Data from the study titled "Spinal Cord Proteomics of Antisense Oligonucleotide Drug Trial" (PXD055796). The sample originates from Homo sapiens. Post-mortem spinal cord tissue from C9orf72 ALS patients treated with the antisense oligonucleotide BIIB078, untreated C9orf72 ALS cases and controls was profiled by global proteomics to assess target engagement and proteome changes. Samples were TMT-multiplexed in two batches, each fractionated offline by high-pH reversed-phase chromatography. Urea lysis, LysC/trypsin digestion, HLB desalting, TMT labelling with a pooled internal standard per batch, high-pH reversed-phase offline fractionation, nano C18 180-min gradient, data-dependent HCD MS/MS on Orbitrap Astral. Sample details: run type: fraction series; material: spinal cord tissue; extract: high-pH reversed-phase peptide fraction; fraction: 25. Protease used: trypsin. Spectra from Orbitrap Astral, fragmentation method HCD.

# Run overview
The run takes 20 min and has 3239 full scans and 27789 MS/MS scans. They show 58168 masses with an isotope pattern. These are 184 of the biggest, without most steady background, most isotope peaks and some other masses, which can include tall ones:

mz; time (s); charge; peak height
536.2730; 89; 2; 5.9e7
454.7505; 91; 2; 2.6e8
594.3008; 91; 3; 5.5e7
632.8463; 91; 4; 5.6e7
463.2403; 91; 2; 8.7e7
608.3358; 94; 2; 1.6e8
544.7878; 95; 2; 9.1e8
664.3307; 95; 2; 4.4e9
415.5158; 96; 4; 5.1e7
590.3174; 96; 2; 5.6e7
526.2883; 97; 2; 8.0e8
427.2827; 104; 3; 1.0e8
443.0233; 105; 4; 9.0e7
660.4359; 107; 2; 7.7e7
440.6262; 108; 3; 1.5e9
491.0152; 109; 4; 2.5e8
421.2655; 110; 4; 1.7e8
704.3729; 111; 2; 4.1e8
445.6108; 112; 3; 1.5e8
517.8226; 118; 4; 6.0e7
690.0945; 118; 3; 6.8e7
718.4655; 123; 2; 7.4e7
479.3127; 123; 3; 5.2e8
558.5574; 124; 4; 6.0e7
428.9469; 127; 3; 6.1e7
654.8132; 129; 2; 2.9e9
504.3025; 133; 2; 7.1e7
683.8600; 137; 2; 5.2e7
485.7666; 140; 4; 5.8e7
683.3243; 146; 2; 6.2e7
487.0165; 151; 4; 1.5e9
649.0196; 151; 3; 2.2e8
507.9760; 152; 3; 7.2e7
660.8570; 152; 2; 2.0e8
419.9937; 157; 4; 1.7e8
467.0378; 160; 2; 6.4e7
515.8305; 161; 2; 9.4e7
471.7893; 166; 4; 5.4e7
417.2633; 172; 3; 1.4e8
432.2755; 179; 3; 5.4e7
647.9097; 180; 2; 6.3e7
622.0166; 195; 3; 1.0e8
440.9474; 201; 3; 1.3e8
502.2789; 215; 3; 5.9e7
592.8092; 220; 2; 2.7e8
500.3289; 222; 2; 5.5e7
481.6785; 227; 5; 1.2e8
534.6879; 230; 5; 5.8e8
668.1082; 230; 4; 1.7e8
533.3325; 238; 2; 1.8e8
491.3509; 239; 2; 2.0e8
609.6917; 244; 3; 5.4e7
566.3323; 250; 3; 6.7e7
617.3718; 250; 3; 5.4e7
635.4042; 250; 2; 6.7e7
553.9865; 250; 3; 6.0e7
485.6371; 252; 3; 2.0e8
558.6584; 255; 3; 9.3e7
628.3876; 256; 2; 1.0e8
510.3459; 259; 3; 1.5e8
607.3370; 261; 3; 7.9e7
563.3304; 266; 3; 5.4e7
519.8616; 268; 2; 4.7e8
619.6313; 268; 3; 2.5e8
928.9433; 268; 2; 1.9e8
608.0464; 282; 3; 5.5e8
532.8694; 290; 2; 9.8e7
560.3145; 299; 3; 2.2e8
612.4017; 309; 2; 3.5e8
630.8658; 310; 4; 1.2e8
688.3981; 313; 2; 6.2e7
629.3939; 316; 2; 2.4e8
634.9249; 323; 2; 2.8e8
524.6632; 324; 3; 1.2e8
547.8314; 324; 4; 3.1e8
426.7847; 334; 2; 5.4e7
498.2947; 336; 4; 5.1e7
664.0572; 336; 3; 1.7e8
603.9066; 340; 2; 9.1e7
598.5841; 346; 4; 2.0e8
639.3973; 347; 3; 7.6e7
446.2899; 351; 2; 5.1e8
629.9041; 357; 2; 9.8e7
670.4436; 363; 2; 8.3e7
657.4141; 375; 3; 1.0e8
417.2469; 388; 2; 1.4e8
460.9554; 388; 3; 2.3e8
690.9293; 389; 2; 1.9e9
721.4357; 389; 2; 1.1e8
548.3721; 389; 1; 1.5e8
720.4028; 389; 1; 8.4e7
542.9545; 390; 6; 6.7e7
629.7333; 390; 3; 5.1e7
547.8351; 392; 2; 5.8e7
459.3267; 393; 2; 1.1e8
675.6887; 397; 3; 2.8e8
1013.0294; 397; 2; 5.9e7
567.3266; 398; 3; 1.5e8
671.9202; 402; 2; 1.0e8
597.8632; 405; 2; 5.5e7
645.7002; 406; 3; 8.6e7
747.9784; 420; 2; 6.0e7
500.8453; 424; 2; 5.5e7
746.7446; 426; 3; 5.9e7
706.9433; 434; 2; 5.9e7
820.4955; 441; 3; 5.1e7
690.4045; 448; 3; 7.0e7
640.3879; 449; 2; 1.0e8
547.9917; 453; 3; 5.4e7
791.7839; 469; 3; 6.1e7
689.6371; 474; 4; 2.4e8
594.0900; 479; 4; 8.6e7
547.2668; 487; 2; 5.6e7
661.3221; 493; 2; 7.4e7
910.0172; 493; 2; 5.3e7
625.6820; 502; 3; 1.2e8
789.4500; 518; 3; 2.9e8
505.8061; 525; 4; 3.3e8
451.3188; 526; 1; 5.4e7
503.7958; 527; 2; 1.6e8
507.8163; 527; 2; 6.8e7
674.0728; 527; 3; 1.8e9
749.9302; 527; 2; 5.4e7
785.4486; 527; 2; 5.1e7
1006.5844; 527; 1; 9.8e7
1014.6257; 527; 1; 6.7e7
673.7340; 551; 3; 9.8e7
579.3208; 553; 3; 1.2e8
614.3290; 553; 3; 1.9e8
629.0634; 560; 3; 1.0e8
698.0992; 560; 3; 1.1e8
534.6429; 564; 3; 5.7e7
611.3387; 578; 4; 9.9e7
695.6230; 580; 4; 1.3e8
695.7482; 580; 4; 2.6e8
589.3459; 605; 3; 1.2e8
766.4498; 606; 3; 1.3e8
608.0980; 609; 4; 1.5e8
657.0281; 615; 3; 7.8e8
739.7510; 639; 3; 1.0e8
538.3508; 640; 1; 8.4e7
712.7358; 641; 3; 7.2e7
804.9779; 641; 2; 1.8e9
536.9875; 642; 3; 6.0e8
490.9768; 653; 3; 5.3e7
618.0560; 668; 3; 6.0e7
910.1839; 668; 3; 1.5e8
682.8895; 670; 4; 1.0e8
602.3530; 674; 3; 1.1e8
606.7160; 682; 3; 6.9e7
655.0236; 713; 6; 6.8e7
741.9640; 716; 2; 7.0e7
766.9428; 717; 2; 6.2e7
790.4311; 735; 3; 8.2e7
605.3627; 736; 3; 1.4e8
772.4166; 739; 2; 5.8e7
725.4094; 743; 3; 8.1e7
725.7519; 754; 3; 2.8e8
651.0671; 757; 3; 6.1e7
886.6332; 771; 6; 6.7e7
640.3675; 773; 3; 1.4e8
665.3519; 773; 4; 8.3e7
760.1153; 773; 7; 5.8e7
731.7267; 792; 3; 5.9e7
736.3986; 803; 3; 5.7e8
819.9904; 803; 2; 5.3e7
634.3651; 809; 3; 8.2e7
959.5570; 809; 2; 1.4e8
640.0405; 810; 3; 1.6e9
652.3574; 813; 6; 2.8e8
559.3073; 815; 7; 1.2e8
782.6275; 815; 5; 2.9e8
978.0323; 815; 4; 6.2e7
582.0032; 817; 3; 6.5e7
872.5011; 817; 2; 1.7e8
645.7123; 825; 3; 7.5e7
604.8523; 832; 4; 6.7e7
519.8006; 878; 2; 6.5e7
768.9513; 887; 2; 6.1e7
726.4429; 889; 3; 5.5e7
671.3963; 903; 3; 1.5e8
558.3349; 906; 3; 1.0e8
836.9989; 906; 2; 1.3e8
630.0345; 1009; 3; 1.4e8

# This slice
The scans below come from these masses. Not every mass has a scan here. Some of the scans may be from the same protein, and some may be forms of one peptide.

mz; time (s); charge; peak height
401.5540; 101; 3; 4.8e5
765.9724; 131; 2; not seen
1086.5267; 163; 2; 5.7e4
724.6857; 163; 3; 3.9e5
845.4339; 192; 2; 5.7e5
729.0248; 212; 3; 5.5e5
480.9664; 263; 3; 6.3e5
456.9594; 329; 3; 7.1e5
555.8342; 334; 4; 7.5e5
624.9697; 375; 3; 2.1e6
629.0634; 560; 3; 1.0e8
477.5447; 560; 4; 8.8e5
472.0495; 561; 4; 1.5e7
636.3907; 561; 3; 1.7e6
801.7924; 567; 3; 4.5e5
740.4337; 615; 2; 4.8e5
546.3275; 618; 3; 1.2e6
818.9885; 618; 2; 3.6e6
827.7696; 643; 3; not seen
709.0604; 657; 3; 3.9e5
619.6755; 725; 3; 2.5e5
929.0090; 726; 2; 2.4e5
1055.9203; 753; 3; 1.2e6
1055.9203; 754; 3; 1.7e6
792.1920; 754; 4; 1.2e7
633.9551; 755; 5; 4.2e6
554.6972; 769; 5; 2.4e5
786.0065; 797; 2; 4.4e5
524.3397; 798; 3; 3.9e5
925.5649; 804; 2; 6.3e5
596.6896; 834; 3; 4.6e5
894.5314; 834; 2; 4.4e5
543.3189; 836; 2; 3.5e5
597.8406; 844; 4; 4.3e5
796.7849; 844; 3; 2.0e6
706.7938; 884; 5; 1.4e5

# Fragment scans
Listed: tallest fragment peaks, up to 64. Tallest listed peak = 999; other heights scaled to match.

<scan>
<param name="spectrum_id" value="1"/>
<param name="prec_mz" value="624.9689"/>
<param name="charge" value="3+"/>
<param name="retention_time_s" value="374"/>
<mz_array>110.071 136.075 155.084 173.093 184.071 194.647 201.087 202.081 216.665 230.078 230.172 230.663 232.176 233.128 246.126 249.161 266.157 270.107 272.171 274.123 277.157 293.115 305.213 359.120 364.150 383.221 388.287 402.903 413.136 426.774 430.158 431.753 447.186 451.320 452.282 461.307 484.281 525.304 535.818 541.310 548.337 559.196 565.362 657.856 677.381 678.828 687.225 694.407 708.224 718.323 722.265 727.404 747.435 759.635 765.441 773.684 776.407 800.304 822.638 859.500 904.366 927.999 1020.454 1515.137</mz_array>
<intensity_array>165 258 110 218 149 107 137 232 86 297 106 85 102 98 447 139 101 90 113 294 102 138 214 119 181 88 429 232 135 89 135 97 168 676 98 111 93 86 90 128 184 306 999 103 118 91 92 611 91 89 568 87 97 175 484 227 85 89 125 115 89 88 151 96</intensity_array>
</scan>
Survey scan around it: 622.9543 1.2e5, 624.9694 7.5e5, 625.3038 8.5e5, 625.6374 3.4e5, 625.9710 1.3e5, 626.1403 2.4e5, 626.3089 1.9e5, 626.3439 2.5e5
Peaks accounted for: 136.075 immonium Y, 173.093 EA-CO internal, 201.087 EA internal, 202.081 a2, 230.078 b2, 246.126 IC(cam)-CO internal, 249.161 YI-CO internal, 274.123 IC(cam) internal, 277.157 YI internal, 293.115 EY internal, 305.213 cleaved tag, 359.120 b3, 364.150 AEY internal, 383.221 y4++, 413.136 b4-NH3, 430.158 b4, 451.320 y1, 548.337 y2-NH3, 559.196 b5, 565.362 y2, 657.856 y8++, 677.381 y3-NH3, 694.407 y3, 722.265 b6, 747.435 y4-H2O, 765.441 y4
Plausible peptides:
- NDEAEYIC(cam)IAENK(tmtpro) (prob. 0.99)
Protein: Neural cell adhesion molecule 1 (NCAM1, P13591)

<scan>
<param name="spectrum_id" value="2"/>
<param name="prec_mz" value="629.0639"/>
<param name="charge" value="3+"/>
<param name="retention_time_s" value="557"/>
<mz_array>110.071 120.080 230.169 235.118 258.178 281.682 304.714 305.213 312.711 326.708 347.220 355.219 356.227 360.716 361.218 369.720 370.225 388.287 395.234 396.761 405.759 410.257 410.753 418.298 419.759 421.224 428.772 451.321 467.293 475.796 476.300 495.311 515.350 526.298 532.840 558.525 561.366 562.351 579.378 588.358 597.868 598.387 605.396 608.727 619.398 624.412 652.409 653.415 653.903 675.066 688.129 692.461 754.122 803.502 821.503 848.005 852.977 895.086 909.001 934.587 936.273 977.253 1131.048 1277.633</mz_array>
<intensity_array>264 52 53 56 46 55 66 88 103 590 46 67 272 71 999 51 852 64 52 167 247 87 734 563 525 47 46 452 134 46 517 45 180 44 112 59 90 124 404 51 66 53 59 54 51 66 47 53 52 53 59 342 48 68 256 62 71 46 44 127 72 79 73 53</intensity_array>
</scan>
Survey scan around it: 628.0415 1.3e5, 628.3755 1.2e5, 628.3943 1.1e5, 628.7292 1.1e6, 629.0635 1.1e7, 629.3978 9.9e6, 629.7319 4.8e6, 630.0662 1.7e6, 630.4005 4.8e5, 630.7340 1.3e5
Peaks accounted for: 110.071 immonium H, 235.118 PH internal, 281.682 y2-NH3++, 305.213 cleaved tag, 326.708 b3++, 361.218 b4-H2O++, 370.225 b4++, 410.753 b5-H2O++, 418.298 b1, 419.759 b5++, 451.321 y1, 467.293 b6-H2O++, 476.300 b6++, 515.350 b2, 532.840 b7++, 561.366 y2-H2O, 562.351 y2-NH3, 579.378 y2, 588.358 b8-H2O++, 624.412 a3, 652.409 b3, 653.903 b9++, 692.461 y3, 821.503 y4, 934.587 y5
Plausible peptides:
- (tmtpro)-LPHSVLLEIQK(tmtpro) (prob. 0.99)
Protein: Phosphoserine aminotransferase (PSAT1, Q9Y617)

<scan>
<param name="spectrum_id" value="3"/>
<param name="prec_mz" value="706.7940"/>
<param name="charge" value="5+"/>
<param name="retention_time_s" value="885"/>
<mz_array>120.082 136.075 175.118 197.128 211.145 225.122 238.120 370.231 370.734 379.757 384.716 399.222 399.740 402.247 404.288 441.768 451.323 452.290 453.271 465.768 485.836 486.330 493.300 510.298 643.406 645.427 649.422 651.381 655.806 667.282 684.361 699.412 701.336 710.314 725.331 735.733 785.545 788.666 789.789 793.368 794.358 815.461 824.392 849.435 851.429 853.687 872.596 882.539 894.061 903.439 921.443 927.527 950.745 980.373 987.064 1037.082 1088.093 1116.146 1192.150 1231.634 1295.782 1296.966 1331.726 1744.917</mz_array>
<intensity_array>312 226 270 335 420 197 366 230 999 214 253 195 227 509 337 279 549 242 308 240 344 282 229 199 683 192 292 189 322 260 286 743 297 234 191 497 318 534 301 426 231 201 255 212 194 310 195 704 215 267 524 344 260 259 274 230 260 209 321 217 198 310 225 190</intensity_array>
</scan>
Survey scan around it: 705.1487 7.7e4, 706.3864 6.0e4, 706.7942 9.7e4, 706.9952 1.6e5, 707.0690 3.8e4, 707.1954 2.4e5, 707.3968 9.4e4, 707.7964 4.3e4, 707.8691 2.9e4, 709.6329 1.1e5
Peaks accounted for: 120.082 immonium F, 175.118 y1, 402.247 y3, 404.288 b1, 643.406 b4, 699.412 y6, 882.539 b7, 927.527 y8, 1331.726 y12
Plausible peptides:
- (tmtpro)-VAPAPAAVVPPTGPGM(ox)APVPTGVFTDIPISNIR (prob. 0.85)
Protein: Dihydrolipoyllysine-residue acetyltransferase component of pyruvate dehydrogenase complex, mitochondrial (DLAT, P10515)

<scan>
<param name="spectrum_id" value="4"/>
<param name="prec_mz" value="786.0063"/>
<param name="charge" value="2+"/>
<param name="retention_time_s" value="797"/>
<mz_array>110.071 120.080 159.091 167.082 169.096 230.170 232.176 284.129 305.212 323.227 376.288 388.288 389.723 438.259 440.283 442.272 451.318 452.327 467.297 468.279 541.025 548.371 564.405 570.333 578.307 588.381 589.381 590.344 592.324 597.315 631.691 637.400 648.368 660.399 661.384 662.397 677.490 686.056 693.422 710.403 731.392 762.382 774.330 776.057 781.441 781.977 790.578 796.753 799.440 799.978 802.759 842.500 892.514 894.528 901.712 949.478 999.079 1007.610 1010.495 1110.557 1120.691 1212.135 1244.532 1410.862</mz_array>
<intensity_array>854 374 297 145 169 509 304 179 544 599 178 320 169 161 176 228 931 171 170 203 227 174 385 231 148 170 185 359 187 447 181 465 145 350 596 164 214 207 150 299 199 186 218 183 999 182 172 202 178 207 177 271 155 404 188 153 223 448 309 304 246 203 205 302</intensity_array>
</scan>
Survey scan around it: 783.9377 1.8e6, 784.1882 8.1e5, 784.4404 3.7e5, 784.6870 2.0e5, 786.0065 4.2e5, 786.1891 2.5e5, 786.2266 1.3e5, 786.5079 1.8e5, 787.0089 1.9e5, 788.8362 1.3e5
Peaks accounted for: 305.212 cleaved tag, 440.283 a1, 451.318 y1, 468.279 b1, 564.405 y2, 597.315 b2, 677.490 y3, 710.403 b3, 781.441 b4, 790.578 y4, 894.528 b5, 1007.610 b6, 1120.691 b7
Plausible peptides:
- (tmtpro)-YELALILK(tmtpro) (prob. 0.99)
Protein: Small ribosomal subunit protein bS6m (MRPS6, P82932)

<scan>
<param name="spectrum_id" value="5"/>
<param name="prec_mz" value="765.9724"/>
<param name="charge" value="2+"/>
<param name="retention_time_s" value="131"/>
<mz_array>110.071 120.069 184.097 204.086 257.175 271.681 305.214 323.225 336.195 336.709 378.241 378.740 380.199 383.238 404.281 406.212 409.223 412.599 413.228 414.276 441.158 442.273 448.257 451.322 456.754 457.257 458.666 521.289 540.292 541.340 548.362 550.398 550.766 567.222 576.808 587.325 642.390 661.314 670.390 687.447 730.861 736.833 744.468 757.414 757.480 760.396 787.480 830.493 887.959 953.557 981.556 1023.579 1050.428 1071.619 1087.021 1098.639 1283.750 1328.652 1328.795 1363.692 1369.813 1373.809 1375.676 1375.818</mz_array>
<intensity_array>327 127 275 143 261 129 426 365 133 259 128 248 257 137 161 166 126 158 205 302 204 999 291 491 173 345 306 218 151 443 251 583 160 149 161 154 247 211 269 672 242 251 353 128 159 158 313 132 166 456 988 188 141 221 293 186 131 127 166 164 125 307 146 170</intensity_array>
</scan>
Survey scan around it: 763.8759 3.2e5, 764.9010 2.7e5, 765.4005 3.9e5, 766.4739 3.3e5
Peaks accounted for: 110.071 immonium H, 305.214 cleaved tag, 414.276 a1, 442.273 b1, 451.322 y1, 541.340 b2, 687.447 y3, 744.468 y4, 787.480 b4, 981.556 b6
Plausible peptides:
- (tmtpro)-HVVFGHVK(tmtpro) (prob. 0.99)
Protein: Peptidyl-prolyl cis-trans isomerase F, mitochondrial (PPIF, P30405)

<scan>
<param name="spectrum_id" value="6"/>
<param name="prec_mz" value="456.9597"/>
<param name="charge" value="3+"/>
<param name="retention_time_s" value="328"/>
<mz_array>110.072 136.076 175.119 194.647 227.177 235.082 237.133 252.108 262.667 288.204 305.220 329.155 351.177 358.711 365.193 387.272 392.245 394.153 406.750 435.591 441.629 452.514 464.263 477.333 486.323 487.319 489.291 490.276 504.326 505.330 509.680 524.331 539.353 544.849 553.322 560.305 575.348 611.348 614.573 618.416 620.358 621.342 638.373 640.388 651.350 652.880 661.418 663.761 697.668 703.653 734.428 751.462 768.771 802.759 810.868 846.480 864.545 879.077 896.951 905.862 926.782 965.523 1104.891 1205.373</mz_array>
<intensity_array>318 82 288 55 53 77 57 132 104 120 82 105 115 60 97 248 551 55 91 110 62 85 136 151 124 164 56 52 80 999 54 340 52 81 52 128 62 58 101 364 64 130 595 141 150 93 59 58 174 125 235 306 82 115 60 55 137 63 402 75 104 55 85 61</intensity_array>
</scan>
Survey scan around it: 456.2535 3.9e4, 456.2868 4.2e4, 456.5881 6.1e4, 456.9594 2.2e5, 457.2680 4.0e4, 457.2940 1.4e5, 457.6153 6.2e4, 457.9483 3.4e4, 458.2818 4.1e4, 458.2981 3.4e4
Peaks accounted for: 110.072 immonium H, 175.119 y1, 227.177 II internal, 237.133 HV internal, 252.108 NH internal, 262.667 y4++, 288.204 y2, 351.177 NHV internal, 365.193 LNH internal, 387.272 y3, 392.245 b1, 464.263 LNHV internal, 477.333 a2, 487.319 b2-H2O, 505.330 b2, 524.331 y4, 618.416 b3, 621.342 y5-NH3, 638.373 y5, 734.428 y6-NH3, 751.462 y6, 864.545 y7
Plausible peptides:
- (tmtpro)-SIILNHVIR (prob. 0.99)
Protein: Engulfment and cell motility protein 2 (ELMO2, Q96JJ3)

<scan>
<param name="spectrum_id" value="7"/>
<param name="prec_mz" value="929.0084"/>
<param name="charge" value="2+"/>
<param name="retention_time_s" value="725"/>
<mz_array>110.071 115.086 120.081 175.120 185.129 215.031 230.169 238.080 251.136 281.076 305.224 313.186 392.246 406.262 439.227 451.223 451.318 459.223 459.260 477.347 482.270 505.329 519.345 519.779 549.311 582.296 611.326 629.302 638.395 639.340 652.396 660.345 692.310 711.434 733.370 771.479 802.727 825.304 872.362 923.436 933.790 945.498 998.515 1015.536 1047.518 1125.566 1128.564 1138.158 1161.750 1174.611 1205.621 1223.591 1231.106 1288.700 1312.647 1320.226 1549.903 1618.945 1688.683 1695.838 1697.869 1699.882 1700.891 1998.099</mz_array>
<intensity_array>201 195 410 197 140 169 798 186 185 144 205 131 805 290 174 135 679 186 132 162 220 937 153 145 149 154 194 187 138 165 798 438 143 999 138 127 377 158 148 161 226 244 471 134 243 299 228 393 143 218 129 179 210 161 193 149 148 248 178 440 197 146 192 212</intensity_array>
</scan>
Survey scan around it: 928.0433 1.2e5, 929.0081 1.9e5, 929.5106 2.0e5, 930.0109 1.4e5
Peaks accounted for: 120.081 immonium F, 392.246 b1, 451.318 y1, 505.329 b2, 652.396 b3, 711.434 y3, 1015.536 b6, 1128.564 b7-H2O, 1205.621 y7
Plausible peptides:
- (tmtpro)-SIFFESMPYK(tmtpro) (prob. 0.99)
Protein: Serine hydroxymethyltransferase, mitochondrial (SHMT2, P34897) (or a close relative)

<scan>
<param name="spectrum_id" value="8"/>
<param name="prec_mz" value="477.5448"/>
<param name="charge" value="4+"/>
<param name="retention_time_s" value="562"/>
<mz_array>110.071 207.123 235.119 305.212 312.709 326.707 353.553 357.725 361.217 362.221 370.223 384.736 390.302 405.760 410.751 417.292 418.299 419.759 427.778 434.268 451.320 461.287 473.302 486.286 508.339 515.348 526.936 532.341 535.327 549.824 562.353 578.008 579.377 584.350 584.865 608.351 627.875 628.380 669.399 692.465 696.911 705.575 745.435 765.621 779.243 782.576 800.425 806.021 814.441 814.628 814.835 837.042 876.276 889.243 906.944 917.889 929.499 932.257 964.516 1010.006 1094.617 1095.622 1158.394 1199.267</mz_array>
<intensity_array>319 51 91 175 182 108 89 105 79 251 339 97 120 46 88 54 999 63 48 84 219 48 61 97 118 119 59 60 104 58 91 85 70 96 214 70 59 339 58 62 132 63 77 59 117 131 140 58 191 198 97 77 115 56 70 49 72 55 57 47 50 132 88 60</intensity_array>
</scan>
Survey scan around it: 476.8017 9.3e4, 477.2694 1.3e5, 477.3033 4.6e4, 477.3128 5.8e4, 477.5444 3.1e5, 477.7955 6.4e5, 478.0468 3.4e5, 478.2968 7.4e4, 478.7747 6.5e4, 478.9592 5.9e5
Against scan 2, the neutral mass is about 21.98 Da heavier. Shared peaks include that scan's b1, b2, b3++, b4++, b5++, y1, y2 and y3.
Peaks accounted for: 110.071 immonium H, 207.123 PH-CO internal, 235.119 PH internal, 305.212 cleaved tag, 326.707 b3++, 361.217 b4-H2O++, 370.223 b4++, 390.302 a1, 410.751 b5-H2O++, 418.299 b1, 419.759 b5++, 451.320 y1, 515.348 b2, 535.327 y6++, 562.353 y2-NH3, 579.377 y2, 584.865 y7++, 608.351 b8++, 628.380 y8++, 692.465 y3, 696.911 y9++, 745.435 y10++
Plausible peptides:
- (tmtpro)-LPHSVLLEIQK(tmtpro) + a sodium ion in place of a proton (+21.982 Da) (site open) (prob. 0.90)
Protein: Phosphoserine aminotransferase (PSAT1, Q9Y617)

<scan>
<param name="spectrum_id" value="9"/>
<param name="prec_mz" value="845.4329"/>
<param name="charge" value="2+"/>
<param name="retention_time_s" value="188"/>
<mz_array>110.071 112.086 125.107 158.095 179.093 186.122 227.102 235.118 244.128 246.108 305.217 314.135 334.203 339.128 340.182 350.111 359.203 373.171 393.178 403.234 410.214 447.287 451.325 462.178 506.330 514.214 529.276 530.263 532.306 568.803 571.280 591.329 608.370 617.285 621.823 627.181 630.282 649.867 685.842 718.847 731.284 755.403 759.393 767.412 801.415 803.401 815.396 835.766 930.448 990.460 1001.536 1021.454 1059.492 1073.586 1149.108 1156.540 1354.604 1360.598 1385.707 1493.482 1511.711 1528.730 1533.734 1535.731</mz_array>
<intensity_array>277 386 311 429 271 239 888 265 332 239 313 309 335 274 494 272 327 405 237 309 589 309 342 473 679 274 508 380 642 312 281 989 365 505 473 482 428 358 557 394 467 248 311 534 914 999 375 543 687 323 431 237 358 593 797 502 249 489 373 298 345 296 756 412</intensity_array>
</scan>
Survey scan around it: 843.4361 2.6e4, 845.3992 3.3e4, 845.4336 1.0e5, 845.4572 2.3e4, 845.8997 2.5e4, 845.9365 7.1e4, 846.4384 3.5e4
Peaks accounted for: 112.086 immonium R-NH3, 158.095 y1-NH3, 447.287 b2, 506.330 a3, 530.263 y4, 617.285 y5, 801.415 y7, 930.448 y8, 1059.492 y9, 1073.586 b8, 1156.540 y10
Plausible peptides:
- (tmtpro)-AASPEELASPEER (prob. 0.99)
Protein: Kelch repeat and BTB domain-containing protein 11 (KBTBD11, O94819)

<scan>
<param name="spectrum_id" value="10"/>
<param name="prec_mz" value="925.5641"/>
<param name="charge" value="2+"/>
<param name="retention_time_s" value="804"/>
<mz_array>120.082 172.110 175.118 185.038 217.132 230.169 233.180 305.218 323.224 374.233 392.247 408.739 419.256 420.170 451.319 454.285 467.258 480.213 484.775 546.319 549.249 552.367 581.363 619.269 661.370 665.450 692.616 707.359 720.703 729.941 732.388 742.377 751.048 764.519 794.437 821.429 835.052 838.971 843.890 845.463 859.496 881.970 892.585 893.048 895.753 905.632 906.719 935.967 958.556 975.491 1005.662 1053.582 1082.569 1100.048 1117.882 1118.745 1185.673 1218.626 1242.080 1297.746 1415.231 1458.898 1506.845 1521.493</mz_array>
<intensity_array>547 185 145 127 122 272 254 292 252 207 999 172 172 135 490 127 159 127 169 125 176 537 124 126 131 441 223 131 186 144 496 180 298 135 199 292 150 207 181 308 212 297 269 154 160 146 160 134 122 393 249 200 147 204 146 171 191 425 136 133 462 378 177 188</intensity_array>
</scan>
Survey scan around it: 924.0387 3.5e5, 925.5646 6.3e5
Peaks accounted for: 392.247 b1, 451.319 y1, 546.319 b3, 552.367 y2, 665.450 y3, 729.941 y11++, 732.388 b5, 764.519 y4, 845.463 b6, 892.585 y5, 958.556 b7, 1005.662 y6, 1118.745 y7, 1185.673 b9, 1458.898 y11
Plausible peptides:
- (tmtpro)-SPGADLLQVLTK(tmtpro) (prob. 0.99)
Protein: Triokinase/FMN cyclase (TKFC, Q3LXA3)

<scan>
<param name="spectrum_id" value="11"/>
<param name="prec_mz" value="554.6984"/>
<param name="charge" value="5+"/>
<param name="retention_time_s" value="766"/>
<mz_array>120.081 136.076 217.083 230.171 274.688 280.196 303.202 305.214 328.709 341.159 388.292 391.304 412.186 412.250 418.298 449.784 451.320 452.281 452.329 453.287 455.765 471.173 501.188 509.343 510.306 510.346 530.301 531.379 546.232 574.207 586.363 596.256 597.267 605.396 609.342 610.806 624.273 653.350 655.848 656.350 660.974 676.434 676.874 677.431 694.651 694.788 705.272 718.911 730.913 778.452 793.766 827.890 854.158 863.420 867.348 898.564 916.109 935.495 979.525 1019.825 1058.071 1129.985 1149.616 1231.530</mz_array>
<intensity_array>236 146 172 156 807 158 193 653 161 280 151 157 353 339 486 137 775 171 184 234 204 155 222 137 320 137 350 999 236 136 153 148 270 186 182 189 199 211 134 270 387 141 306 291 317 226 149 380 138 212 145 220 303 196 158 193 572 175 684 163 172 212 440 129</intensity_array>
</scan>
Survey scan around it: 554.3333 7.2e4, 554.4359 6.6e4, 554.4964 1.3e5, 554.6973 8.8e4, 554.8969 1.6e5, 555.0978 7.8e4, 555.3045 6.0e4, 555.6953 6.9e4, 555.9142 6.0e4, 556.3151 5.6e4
Peaks accounted for: 274.688 y2++, 303.202 y3++, 305.214 cleaved tag, 341.159 PGW internal, 418.298 b1, 451.320 y1, 531.379 b2, 605.396 y3, 676.434 y4, 677.431 y4 13C, 1149.616 b7
Plausible peptides:
- (tmtpro)-ILLNAC(cam)C(cam)PGWVRTDMAGPK(tmtpro) via the M+2 peak (prob. 0.30)
- (tmtpro)-ILLN(deam)AC(cam)C(cam)PGWVRTDMAGPK(tmtpro) via the M+1 peak (prob. 0.25)
The 1 Da shift has two readings: isotope or deamidation.
Protein: Carbonyl reductase [NADPH] 1 (CBR1, P16152), if the peptide is right

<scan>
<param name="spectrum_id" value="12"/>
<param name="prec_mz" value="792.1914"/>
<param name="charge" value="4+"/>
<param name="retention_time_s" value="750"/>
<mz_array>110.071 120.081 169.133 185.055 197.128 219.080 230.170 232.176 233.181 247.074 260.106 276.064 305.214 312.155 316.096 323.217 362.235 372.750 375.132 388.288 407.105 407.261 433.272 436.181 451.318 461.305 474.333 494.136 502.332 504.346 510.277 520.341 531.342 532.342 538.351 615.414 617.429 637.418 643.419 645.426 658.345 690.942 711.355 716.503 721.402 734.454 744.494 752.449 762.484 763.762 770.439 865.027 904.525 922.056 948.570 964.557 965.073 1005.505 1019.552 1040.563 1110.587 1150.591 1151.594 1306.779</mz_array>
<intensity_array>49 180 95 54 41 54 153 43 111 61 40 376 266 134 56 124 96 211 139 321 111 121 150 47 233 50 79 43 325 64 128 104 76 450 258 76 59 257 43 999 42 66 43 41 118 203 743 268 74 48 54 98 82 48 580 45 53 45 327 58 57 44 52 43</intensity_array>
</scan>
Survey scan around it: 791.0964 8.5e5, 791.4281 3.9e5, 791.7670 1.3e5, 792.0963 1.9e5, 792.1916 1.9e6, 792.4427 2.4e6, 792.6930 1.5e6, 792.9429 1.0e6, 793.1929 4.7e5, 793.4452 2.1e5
Peaks accounted for: 120.081 immonium F, 169.133 PV-CO internal, 197.128 PV internal, 219.080 MS internal, 247.074 DM internal, 260.106 VC(cam) internal, 276.064 C(cam)D internal, 305.214 cleaved tag, 312.155 PVD internal, 362.235 b1, 375.132 VC(cam)D internal, 407.105 C(cam)DM internal, 433.272 b2, 436.181 SSNF internal, 451.318 y1, 494.136 C(cam)DMS internal, 504.346 a3, 520.341 y2-H2O, 532.342 b3, 538.351 y2, 617.429 a4, 637.418 y3, 645.426 b4, 690.942 y7++, 716.503 a5, 734.454 y8++, 744.494 b5, 752.449 y4, 904.525 b6, 948.570 y6, 965.073 y12++, 1019.552 b7, 1150.591 b8, 1151.594 b8 13C
Plausible peptides:
- (tmtpro)-GAVLVC(cam)DMSSNFLSK(tmtpro)PVDVSK(tmtpro) (prob. 0.99)
Protein: Phosphoserine aminotransferase (PSAT1, Q9Y617)

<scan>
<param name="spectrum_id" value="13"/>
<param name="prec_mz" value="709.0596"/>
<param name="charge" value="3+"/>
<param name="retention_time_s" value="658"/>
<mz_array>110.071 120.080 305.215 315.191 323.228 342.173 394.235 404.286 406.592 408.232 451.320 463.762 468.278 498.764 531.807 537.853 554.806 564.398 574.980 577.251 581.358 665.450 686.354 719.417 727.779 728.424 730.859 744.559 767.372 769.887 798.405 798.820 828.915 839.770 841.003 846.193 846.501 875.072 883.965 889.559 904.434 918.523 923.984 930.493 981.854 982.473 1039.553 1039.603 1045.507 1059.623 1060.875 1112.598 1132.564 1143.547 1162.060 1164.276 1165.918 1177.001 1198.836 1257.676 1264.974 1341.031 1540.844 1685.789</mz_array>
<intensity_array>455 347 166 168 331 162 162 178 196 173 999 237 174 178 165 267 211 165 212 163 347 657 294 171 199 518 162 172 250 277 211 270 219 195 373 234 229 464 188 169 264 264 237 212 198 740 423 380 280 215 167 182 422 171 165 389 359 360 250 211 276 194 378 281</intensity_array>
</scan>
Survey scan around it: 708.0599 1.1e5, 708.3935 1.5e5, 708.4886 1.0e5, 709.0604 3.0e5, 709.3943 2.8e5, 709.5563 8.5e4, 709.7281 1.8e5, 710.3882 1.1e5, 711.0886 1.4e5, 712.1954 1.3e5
Peaks accounted for: 120.080 immonium F, 305.215 cleaved tag, 451.320 y1, 468.278 b1, 564.398 y2, 581.358 b2, 665.450 y3, 728.424 b3, 889.559 y5-NH3, 930.493 b5, 1045.507 b6, 1132.564 b7
Plausible peptides:
- (tmtpro)-YIFSDDSSQLTIK(tmtpro) (prob. 0.99)
Protein: Neural cell adhesion molecule 1 (NCAM1, P13591)

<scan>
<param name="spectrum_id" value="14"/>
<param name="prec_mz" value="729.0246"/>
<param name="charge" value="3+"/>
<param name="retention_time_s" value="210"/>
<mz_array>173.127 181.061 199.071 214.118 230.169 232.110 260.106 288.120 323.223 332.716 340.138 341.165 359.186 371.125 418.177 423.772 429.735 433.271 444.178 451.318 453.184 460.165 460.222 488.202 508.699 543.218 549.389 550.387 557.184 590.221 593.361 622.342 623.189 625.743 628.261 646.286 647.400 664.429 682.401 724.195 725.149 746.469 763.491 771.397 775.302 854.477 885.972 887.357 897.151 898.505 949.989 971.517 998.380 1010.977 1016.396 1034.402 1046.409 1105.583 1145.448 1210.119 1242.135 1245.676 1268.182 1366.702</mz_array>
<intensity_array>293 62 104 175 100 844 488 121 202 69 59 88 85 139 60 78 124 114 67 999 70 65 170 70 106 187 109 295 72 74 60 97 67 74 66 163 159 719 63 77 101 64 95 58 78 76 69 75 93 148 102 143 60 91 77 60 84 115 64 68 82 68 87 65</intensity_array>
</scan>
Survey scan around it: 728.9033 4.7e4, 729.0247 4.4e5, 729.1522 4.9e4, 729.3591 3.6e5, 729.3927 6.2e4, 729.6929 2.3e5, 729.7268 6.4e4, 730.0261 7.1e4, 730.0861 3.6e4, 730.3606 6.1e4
Peaks accounted for: 214.118 VN internal, 232.110 a2, 260.106 b2, 288.120 TGE internal, 332.716 y3++, 341.165 b3-H2O, 423.772 y5-H2O++, 451.318 y1, 460.222 b4, 550.387 y2, 646.286 b6, 647.400 y3-NH3, 664.429 y3, 746.469 y4-NH3, 763.491 y4, 887.357 b9-H2O, 1016.396 b10-H2O, 1034.402 b10
Plausible peptides:
- C(cam)VVTGEDGSESEATVNVK(tmtpro) (prob. 0.90)
Protein: Neural cell adhesion molecule 1 (NCAM1, P13591)

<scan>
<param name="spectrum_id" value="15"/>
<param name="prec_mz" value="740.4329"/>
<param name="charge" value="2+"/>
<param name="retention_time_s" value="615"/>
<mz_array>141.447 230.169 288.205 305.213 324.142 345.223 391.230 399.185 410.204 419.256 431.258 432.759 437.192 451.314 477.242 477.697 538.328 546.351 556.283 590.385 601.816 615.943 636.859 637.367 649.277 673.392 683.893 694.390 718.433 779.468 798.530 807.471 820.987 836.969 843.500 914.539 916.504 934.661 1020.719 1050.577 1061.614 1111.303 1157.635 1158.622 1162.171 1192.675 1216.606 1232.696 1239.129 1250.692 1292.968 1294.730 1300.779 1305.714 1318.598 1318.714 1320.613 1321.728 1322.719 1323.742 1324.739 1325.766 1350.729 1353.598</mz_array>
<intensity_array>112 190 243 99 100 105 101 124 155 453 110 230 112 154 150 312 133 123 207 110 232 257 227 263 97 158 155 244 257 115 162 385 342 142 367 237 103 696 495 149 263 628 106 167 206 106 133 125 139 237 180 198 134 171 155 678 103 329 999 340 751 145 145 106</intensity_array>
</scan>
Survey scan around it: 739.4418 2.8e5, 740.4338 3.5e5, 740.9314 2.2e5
Peaks accounted for: 288.205 y2, 305.213 cleaved tag, 345.223 y3, 419.256 b1, 538.328 a2, 637.367 b3, 673.392 y6, 694.390 b4, 807.471 b5, 843.500 y8, 914.539 y9, 1061.614 y10, 1192.675 b9
Plausible peptides:
- (tmtpro)-NFAGILSQGLR (prob. 0.99)
Protein: Poly [ADP-ribose] polymerase 1 (PARP1, P09874)

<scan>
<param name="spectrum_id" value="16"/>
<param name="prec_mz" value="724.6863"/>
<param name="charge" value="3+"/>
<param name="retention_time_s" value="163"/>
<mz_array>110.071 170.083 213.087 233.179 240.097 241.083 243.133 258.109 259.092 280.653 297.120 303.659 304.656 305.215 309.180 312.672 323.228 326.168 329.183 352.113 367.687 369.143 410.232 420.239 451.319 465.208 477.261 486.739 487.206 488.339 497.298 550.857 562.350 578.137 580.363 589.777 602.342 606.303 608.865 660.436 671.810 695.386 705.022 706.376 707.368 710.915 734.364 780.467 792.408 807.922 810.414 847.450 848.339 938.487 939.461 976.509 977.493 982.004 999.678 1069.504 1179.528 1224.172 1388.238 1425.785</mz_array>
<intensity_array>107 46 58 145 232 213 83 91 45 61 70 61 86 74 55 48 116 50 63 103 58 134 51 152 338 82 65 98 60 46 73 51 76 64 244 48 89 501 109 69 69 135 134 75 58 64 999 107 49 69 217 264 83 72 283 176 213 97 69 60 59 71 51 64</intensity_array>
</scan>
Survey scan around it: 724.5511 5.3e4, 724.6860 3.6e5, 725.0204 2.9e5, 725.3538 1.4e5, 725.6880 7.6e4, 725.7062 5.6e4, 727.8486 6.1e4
Peaks accounted for: 240.097 EQ-H2O internal, 241.083 EE-H2O internal, 243.133 IE internal, 258.109 EQ internal, 259.092 EE internal, 305.215 cleaved tag, 420.239 b1, 451.319 y1, 477.261 b2, 562.350 y2-H2O, 580.363 y2, 589.777 y7-H2O++, 606.303 b3, 695.386 y3, 734.364 b4, 792.408 y4-H2O, 810.414 y4, 847.450 b5, 939.461 y5, 1179.528 y7-NH3
Plausible peptides:
- (tmtpro)-DGEQIEQEEDDEK(tmtpro) (prob. 0.99)
Protein: Neural cell adhesion molecule 1 (NCAM1, P13591)

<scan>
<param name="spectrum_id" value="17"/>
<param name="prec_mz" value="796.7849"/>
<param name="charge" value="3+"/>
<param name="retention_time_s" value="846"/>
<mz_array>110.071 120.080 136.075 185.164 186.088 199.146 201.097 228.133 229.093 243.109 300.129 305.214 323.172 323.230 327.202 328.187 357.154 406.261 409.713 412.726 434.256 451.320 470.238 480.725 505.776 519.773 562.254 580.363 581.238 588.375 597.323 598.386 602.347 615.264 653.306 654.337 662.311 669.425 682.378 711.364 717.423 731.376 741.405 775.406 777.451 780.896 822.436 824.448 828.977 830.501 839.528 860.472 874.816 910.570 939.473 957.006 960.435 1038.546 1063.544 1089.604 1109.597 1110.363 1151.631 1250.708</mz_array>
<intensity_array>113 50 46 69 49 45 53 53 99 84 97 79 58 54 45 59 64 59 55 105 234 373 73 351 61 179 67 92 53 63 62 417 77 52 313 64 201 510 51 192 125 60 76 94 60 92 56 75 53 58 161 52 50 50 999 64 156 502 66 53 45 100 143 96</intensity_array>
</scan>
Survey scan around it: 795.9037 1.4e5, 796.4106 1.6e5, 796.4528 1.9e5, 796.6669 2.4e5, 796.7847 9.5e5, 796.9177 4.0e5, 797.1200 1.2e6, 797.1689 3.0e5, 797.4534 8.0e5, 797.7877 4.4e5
Peaks accounted for: 120.080 immonium F, 136.075 immonium Y, 186.088 NA internal, 201.097 NN-CO internal, 228.133 GGL internal, 229.093 NN internal, 243.109 NAG internal, 300.129 NNA internal, 305.214 cleaved tag, 327.202 LVN internal, 328.187 LDV internal, 357.154 NNAG internal, 406.261 a1, 434.256 b1, 451.320 y1, 597.323 b2, 598.386 y2, 654.337 b3, 669.425 y3, 711.364 b4, 824.448 b5, 830.501 y13-H2O++, 839.528 y5, 910.570 y6, 939.473 b6, 1038.546 b7, 1151.631 b8, 1250.708 b9
Plausible peptides:
- (tmtpro)-EYGGLDVLVNNAGIAFK(tmtpro) (prob. 0.99)
Protein: Carbonyl reductase [NADPH] 1 (CBR1, P16152)

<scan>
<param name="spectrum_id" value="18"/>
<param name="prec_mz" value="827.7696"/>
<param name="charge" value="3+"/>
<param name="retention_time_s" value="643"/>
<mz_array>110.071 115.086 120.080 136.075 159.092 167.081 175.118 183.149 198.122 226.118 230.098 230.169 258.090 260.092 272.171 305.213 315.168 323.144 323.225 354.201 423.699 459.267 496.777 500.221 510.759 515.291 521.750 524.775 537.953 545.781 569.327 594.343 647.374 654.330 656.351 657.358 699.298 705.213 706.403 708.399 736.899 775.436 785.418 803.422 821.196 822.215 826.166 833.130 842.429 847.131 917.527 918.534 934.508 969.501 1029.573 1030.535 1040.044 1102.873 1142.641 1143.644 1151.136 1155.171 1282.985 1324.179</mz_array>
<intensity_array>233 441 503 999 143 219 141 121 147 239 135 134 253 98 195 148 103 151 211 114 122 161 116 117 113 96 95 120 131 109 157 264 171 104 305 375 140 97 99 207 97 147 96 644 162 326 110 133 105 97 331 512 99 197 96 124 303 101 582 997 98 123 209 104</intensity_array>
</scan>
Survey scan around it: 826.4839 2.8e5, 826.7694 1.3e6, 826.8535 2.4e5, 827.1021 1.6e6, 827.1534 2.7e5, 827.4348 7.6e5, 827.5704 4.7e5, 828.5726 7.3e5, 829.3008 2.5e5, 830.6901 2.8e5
Peaks accounted for: 110.071 immonium H, 120.080 immonium F, 136.075 immonium Y, 175.118 y1, 272.171 y2, 305.213 cleaved tag, 323.144 NHA internal, 354.201 y6++, 459.267 y8++, 569.327 b2, 656.351 b3, 657.358 b3 13C, 785.418 b4-H2O, 803.422 b4, 917.527 y8, 918.534 y8 13C, 1142.641 y10, 1143.644 y10 13C
Plausible peptides:
- (tmtpro)-TYSFPC(cam)YLPQPLINHAPR via the M+3 peak (prob. 0.70)
Protein: Cyclin-dependent kinase 18 (CDK18, Q07002), if the peptide is right

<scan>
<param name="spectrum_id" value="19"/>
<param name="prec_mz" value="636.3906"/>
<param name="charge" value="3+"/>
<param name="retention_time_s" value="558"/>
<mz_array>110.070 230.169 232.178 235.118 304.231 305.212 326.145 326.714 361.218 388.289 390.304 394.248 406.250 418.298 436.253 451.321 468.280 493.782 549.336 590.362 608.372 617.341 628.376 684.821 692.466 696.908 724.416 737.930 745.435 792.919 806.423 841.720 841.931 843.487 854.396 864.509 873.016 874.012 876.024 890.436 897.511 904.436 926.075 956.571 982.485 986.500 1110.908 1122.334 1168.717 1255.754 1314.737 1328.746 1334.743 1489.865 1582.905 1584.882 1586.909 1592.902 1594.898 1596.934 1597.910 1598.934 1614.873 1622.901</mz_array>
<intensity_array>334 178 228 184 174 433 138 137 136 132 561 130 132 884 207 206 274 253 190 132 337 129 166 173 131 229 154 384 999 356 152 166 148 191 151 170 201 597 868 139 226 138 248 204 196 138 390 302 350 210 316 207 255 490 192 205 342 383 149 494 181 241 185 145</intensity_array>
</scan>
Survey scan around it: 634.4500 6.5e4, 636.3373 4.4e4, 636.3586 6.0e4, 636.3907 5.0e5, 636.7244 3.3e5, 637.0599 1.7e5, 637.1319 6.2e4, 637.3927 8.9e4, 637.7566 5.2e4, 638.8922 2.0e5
Same neutral mass as scan 8, in a different charge state and at about the same time. Recurring here: that scan's b1, b3++, y1, y3, y8++, y9++ and y10++.
Peaks accounted for: 110.070 immonium H, 305.212 cleaved tag, 326.714 b3++, 361.218 b4-H2O++, 390.304 a1, 418.298 b1, 451.321 y1, 628.376 y8++, 692.466 y3, 696.908 y9++, 745.435 y10++, 843.487 y4, 956.571 y5, 1168.717 y7, 1255.754 y8, 1489.865 y10
Plausible peptides:
- (tmtpro)-LPHSVLLEIQK(tmtpro), carrying a sodium ion in place of a proton (+21.982 Da) at an undetermined site (prob. 0.90)
Protein: Phosphoserine aminotransferase (PSAT1, Q9Y617)

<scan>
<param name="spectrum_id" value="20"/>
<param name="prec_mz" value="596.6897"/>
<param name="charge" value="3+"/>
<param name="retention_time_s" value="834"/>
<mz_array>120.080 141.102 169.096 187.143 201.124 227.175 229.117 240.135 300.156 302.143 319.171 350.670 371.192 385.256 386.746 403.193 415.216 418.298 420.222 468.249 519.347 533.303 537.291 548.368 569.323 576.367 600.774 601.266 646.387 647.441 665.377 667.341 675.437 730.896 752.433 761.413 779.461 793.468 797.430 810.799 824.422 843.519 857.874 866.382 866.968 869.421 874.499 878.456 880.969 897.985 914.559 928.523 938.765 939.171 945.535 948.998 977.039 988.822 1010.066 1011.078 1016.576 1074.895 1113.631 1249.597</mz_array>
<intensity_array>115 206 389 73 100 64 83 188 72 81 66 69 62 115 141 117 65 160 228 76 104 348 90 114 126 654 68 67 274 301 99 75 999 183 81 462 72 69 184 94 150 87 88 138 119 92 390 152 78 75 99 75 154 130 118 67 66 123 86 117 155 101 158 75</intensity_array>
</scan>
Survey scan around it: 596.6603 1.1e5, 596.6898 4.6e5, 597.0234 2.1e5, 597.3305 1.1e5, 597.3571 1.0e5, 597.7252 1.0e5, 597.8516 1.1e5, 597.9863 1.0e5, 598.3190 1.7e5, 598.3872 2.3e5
Peaks accounted for: 141.102 PA-CO internal, 169.096 PA internal, 201.124 LD-CO internal, 227.175 LI internal, 229.117 LD internal, 240.135 PAA internal, 300.156 ALD internal, 302.143 y3-NH3, 319.171 y3, 371.192 AALD internal, 403.193 y4-NH3, 418.298 b1, 420.222 y4, 519.347 b2, 533.303 y5, 548.368 a3, 576.367 b3, 646.387 y6, 647.441 a4, 675.437 b4, 761.413 y7, 843.519 b6, 874.499 y8, 914.559 b7, 928.523 y9-NH3, 945.535 y9, 1016.576 y10, 1113.631 y11
Plausible peptides:
- (tmtpro)-LTGVPAALDLITSGR (prob. 0.99)
Protein: Peroxisomal bifunctional enzyme (EHHADH, Q08426)

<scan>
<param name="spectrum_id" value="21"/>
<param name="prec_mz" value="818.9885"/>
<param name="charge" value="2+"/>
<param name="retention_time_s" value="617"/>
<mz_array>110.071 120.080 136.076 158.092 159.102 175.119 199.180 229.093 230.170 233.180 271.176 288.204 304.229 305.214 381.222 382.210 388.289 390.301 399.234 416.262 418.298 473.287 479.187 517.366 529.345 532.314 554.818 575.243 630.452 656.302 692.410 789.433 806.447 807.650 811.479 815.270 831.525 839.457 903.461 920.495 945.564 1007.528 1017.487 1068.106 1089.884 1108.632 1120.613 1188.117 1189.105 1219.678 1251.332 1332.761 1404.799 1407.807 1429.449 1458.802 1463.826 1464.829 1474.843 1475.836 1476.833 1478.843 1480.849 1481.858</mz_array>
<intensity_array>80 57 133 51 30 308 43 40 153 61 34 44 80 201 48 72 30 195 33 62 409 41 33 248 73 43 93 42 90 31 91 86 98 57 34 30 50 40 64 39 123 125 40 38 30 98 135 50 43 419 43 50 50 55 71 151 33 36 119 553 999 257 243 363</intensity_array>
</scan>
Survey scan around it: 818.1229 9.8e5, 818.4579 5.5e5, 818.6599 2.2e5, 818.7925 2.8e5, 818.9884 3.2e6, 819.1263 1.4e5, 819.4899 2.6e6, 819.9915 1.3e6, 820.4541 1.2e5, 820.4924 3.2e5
Peaks accounted for: 136.076 immonium Y, 158.092 y1-NH3, 175.119 y1, 229.093 NN internal, 271.176 y2-NH3, 288.204 y2, 305.214 cleaved tag, 390.301 a1, 399.234 y3-NH3, 416.262 y3, 418.298 b1, 479.187 SNNY internal, 517.366 b2, 529.345 y4, 630.452 b3, 692.410 y5, 789.433 y6-NH3, 806.447 y6, 831.525 b5, 903.461 y7-NH3, 920.495 y7, 945.564 b6, 1007.528 y8, 1108.632 b7, 1120.613 y9, 1219.678 y10
Plausible peptides:
- (tmtpro)-IVLSNNYLQIR (prob. 0.99)
Protein: Neural cell adhesion molecule 1 (NCAM1, P13591)

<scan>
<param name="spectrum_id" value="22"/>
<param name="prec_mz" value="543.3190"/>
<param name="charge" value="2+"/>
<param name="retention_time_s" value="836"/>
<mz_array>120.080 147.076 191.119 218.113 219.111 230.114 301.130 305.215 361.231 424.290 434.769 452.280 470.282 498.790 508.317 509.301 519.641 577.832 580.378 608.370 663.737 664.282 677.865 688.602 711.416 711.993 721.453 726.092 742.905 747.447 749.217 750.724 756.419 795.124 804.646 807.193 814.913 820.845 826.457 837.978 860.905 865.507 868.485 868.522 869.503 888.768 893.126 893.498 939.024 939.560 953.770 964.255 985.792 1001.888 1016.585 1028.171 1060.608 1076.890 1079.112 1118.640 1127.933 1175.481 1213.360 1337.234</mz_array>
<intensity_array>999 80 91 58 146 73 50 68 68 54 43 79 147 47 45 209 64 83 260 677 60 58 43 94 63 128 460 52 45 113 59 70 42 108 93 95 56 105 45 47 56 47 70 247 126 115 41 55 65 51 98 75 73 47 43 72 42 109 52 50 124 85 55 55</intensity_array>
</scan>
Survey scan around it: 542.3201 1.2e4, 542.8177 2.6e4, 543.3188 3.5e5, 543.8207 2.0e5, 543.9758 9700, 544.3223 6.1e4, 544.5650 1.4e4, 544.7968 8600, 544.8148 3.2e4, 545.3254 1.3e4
Peaks accounted for: 120.080 immonium F, 147.076 y2, 191.119 FA-CO internal, 218.113 y3, 219.111 FA internal, 305.215 cleaved tag, 424.290 a1, 452.280 b1, 509.301 b2, 580.378 a3, 608.370 b3, 721.453 b4, 868.522 b5, 939.560 b6
Plausible peptides:
- (tmtpro)-FGVIFAGA (prob. 0.99)
Protein: Phosphoserine aminotransferase (PSAT1, Q9Y617)

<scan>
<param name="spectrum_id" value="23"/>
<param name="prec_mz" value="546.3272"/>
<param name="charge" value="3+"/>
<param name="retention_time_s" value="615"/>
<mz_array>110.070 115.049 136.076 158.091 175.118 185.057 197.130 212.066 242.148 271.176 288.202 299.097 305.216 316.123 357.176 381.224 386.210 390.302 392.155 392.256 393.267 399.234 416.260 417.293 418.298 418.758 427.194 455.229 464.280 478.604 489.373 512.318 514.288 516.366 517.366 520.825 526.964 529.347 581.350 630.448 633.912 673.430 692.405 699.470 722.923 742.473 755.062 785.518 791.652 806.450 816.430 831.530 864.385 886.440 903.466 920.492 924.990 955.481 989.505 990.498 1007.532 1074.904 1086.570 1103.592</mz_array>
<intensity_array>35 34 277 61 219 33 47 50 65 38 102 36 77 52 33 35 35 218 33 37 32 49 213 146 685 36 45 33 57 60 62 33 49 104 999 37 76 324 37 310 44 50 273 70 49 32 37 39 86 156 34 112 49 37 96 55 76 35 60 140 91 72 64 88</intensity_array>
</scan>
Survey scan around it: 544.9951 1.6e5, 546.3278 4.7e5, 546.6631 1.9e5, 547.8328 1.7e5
The same neutral mass as scan 21, at another charge and at about the same time. Recurring here: scan 21's y1, y2, y3, y4, y5, y6, y7 and y8.
Peaks accounted for: 136.076 immonium Y, 158.091 y1-NH3, 175.118 y1, 242.148 LQ internal, 271.176 y2-NH3, 288.202 y2, 305.216 cleaved tag, 316.123 SNN internal, 390.302 a1, 392.155 NNY internal, 399.234 y3-NH3, 416.260 y3, 418.298 b1, 489.373 a2, 512.318 y4-NH3, 517.366 b2, 529.347 y4, 630.448 b3, 692.405 y5, 699.470 b4-H2O, 806.450 y6, 831.530 b5, 903.466 y7-NH3, 920.492 y7, 989.505 y8-H2O, 990.498 y8-NH3, 1007.532 y8, 1103.592 y9-NH3
Plausible peptides:
- (tmtpro)-IVLSNNYLQIR (prob. 0.99)
Protein: Neural cell adhesion molecule 1 (NCAM1, P13591)

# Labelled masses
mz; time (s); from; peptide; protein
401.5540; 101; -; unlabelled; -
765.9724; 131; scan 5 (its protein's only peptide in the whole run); (tmtpro)-HVVFGHVK(tmtpro); PPIF (rests on one peptide)
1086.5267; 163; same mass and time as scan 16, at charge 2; (tmtpro)-DGEQIEQEEDDEK(tmtpro); NCAM1
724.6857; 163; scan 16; (tmtpro)-DGEQIEQEEDDEK(tmtpro); NCAM1
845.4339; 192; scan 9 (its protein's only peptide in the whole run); (tmtpro)-AASPEELASPEER; KBTBD11 (rests on one peptide)
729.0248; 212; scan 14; C(cam)VVTGEDGSESEATVNVK(tmtpro); NCAM1
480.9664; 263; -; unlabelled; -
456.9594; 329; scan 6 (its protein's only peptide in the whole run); (tmtpro)-SIILNHVIR; ELMO2 (rests on one peptide)
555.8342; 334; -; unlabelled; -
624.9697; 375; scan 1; NDEAEYIC(cam)IAENK(tmtpro); NCAM1
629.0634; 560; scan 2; (tmtpro)-LPHSVLLEIQK(tmtpro); PSAT1
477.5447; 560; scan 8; (tmtpro)-LPHSVLLEIQK(tmtpro) + a sodium ion in place of a proton (+21.982 Da) (site open); PSAT1
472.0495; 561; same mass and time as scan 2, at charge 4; (tmtpro)-LPHSVLLEIQK(tmtpro); PSAT1
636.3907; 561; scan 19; (tmtpro)-LPHSVLLEIQK(tmtpro) + a sodium ion in place of a proton (+21.982 Da) (site open); PSAT1
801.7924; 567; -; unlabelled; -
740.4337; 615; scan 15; (tmtpro)-NFAGILSQGLR; PARP1
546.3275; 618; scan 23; (tmtpro)-IVLSNNYLQIR; NCAM1
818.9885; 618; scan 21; (tmtpro)-IVLSNNYLQIR; NCAM1
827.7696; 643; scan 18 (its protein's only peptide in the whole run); (tmtpro)-TYSFPC(cam)YLPQPLINHAPR via the M+3 peak (uncertain); CDK18, if the peptide is right (rests on one peptide)
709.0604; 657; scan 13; (tmtpro)-YIFSDDSSQLTIK(tmtpro); NCAM1
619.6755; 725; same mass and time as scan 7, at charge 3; (tmtpro)-SIFFESMPYK(tmtpro); SHMT2 (or a close relative)
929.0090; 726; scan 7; (tmtpro)-SIFFESMPYK(tmtpro); SHMT2 (or a close relative)
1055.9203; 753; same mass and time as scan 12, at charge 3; (tmtpro)-GAVLVC(cam)DMSSNFLSK(tmtpro)PVDVSK(tmtpro); PSAT1
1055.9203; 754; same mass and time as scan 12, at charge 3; (tmtpro)-GAVLVC(cam)DMSSNFLSK(tmtpro)PVDVSK(tmtpro); PSAT1
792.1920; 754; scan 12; (tmtpro)-GAVLVC(cam)DMSSNFLSK(tmtpro)PVDVSK(tmtpro); PSAT1
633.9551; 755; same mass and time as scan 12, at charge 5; (tmtpro)-GAVLVC(cam)DMSSNFLSK(tmtpro)PVDVSK(tmtpro); PSAT1
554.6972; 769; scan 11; (tmtpro)-ILLNAC(cam)C(cam)PGWVRTDMAGPK(tmtpro) via the M+2 peak (only a guess); CBR1, if the peptide is right
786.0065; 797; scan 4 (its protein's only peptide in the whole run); (tmtpro)-YELALILK(tmtpro); MRPS6 (rests on one peptide)
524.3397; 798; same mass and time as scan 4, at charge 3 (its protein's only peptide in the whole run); (tmtpro)-YELALILK(tmtpro); MRPS6 (rests on one peptide)
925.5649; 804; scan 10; (tmtpro)-SPGADLLQVLTK(tmtpro); TKFC
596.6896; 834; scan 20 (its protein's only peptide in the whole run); (tmtpro)-LTGVPAALDLITSGR; EHHADH (rests on one peptide)
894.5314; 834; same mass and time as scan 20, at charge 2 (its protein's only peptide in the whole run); (tmtpro)-LTGVPAALDLITSGR; EHHADH (rests on one peptide)
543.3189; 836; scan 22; (tmtpro)-FGVIFAGA; PSAT1
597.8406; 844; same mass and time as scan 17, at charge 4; (tmtpro)-EYGGLDVLVNNAGIAFK(tmtpro); CBR1
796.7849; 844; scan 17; (tmtpro)-EYGGLDVLVNNAGIAFK(tmtpro); CBR1
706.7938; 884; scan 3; (tmtpro)-VAPAPAAVVPPTGPGM(ox)APVPTGVFTDIPISNIR; DLAT

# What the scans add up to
- Scans 1, 13, 14, 16, 21 and 23: 5 peptides of Neural cell adhesion molecule 1 (NCAM1, P13591). These scans cover residues 96-113, 167-177, 250-275 and 280-292 of its 858 residues.
- Scans 2, 8, 12, 19 and 22: 3 peptides of Phosphoserine aminotransferase (PSAT1, Q9Y617). These scans cover residues 17-27 and 170-198 of its 370 residues.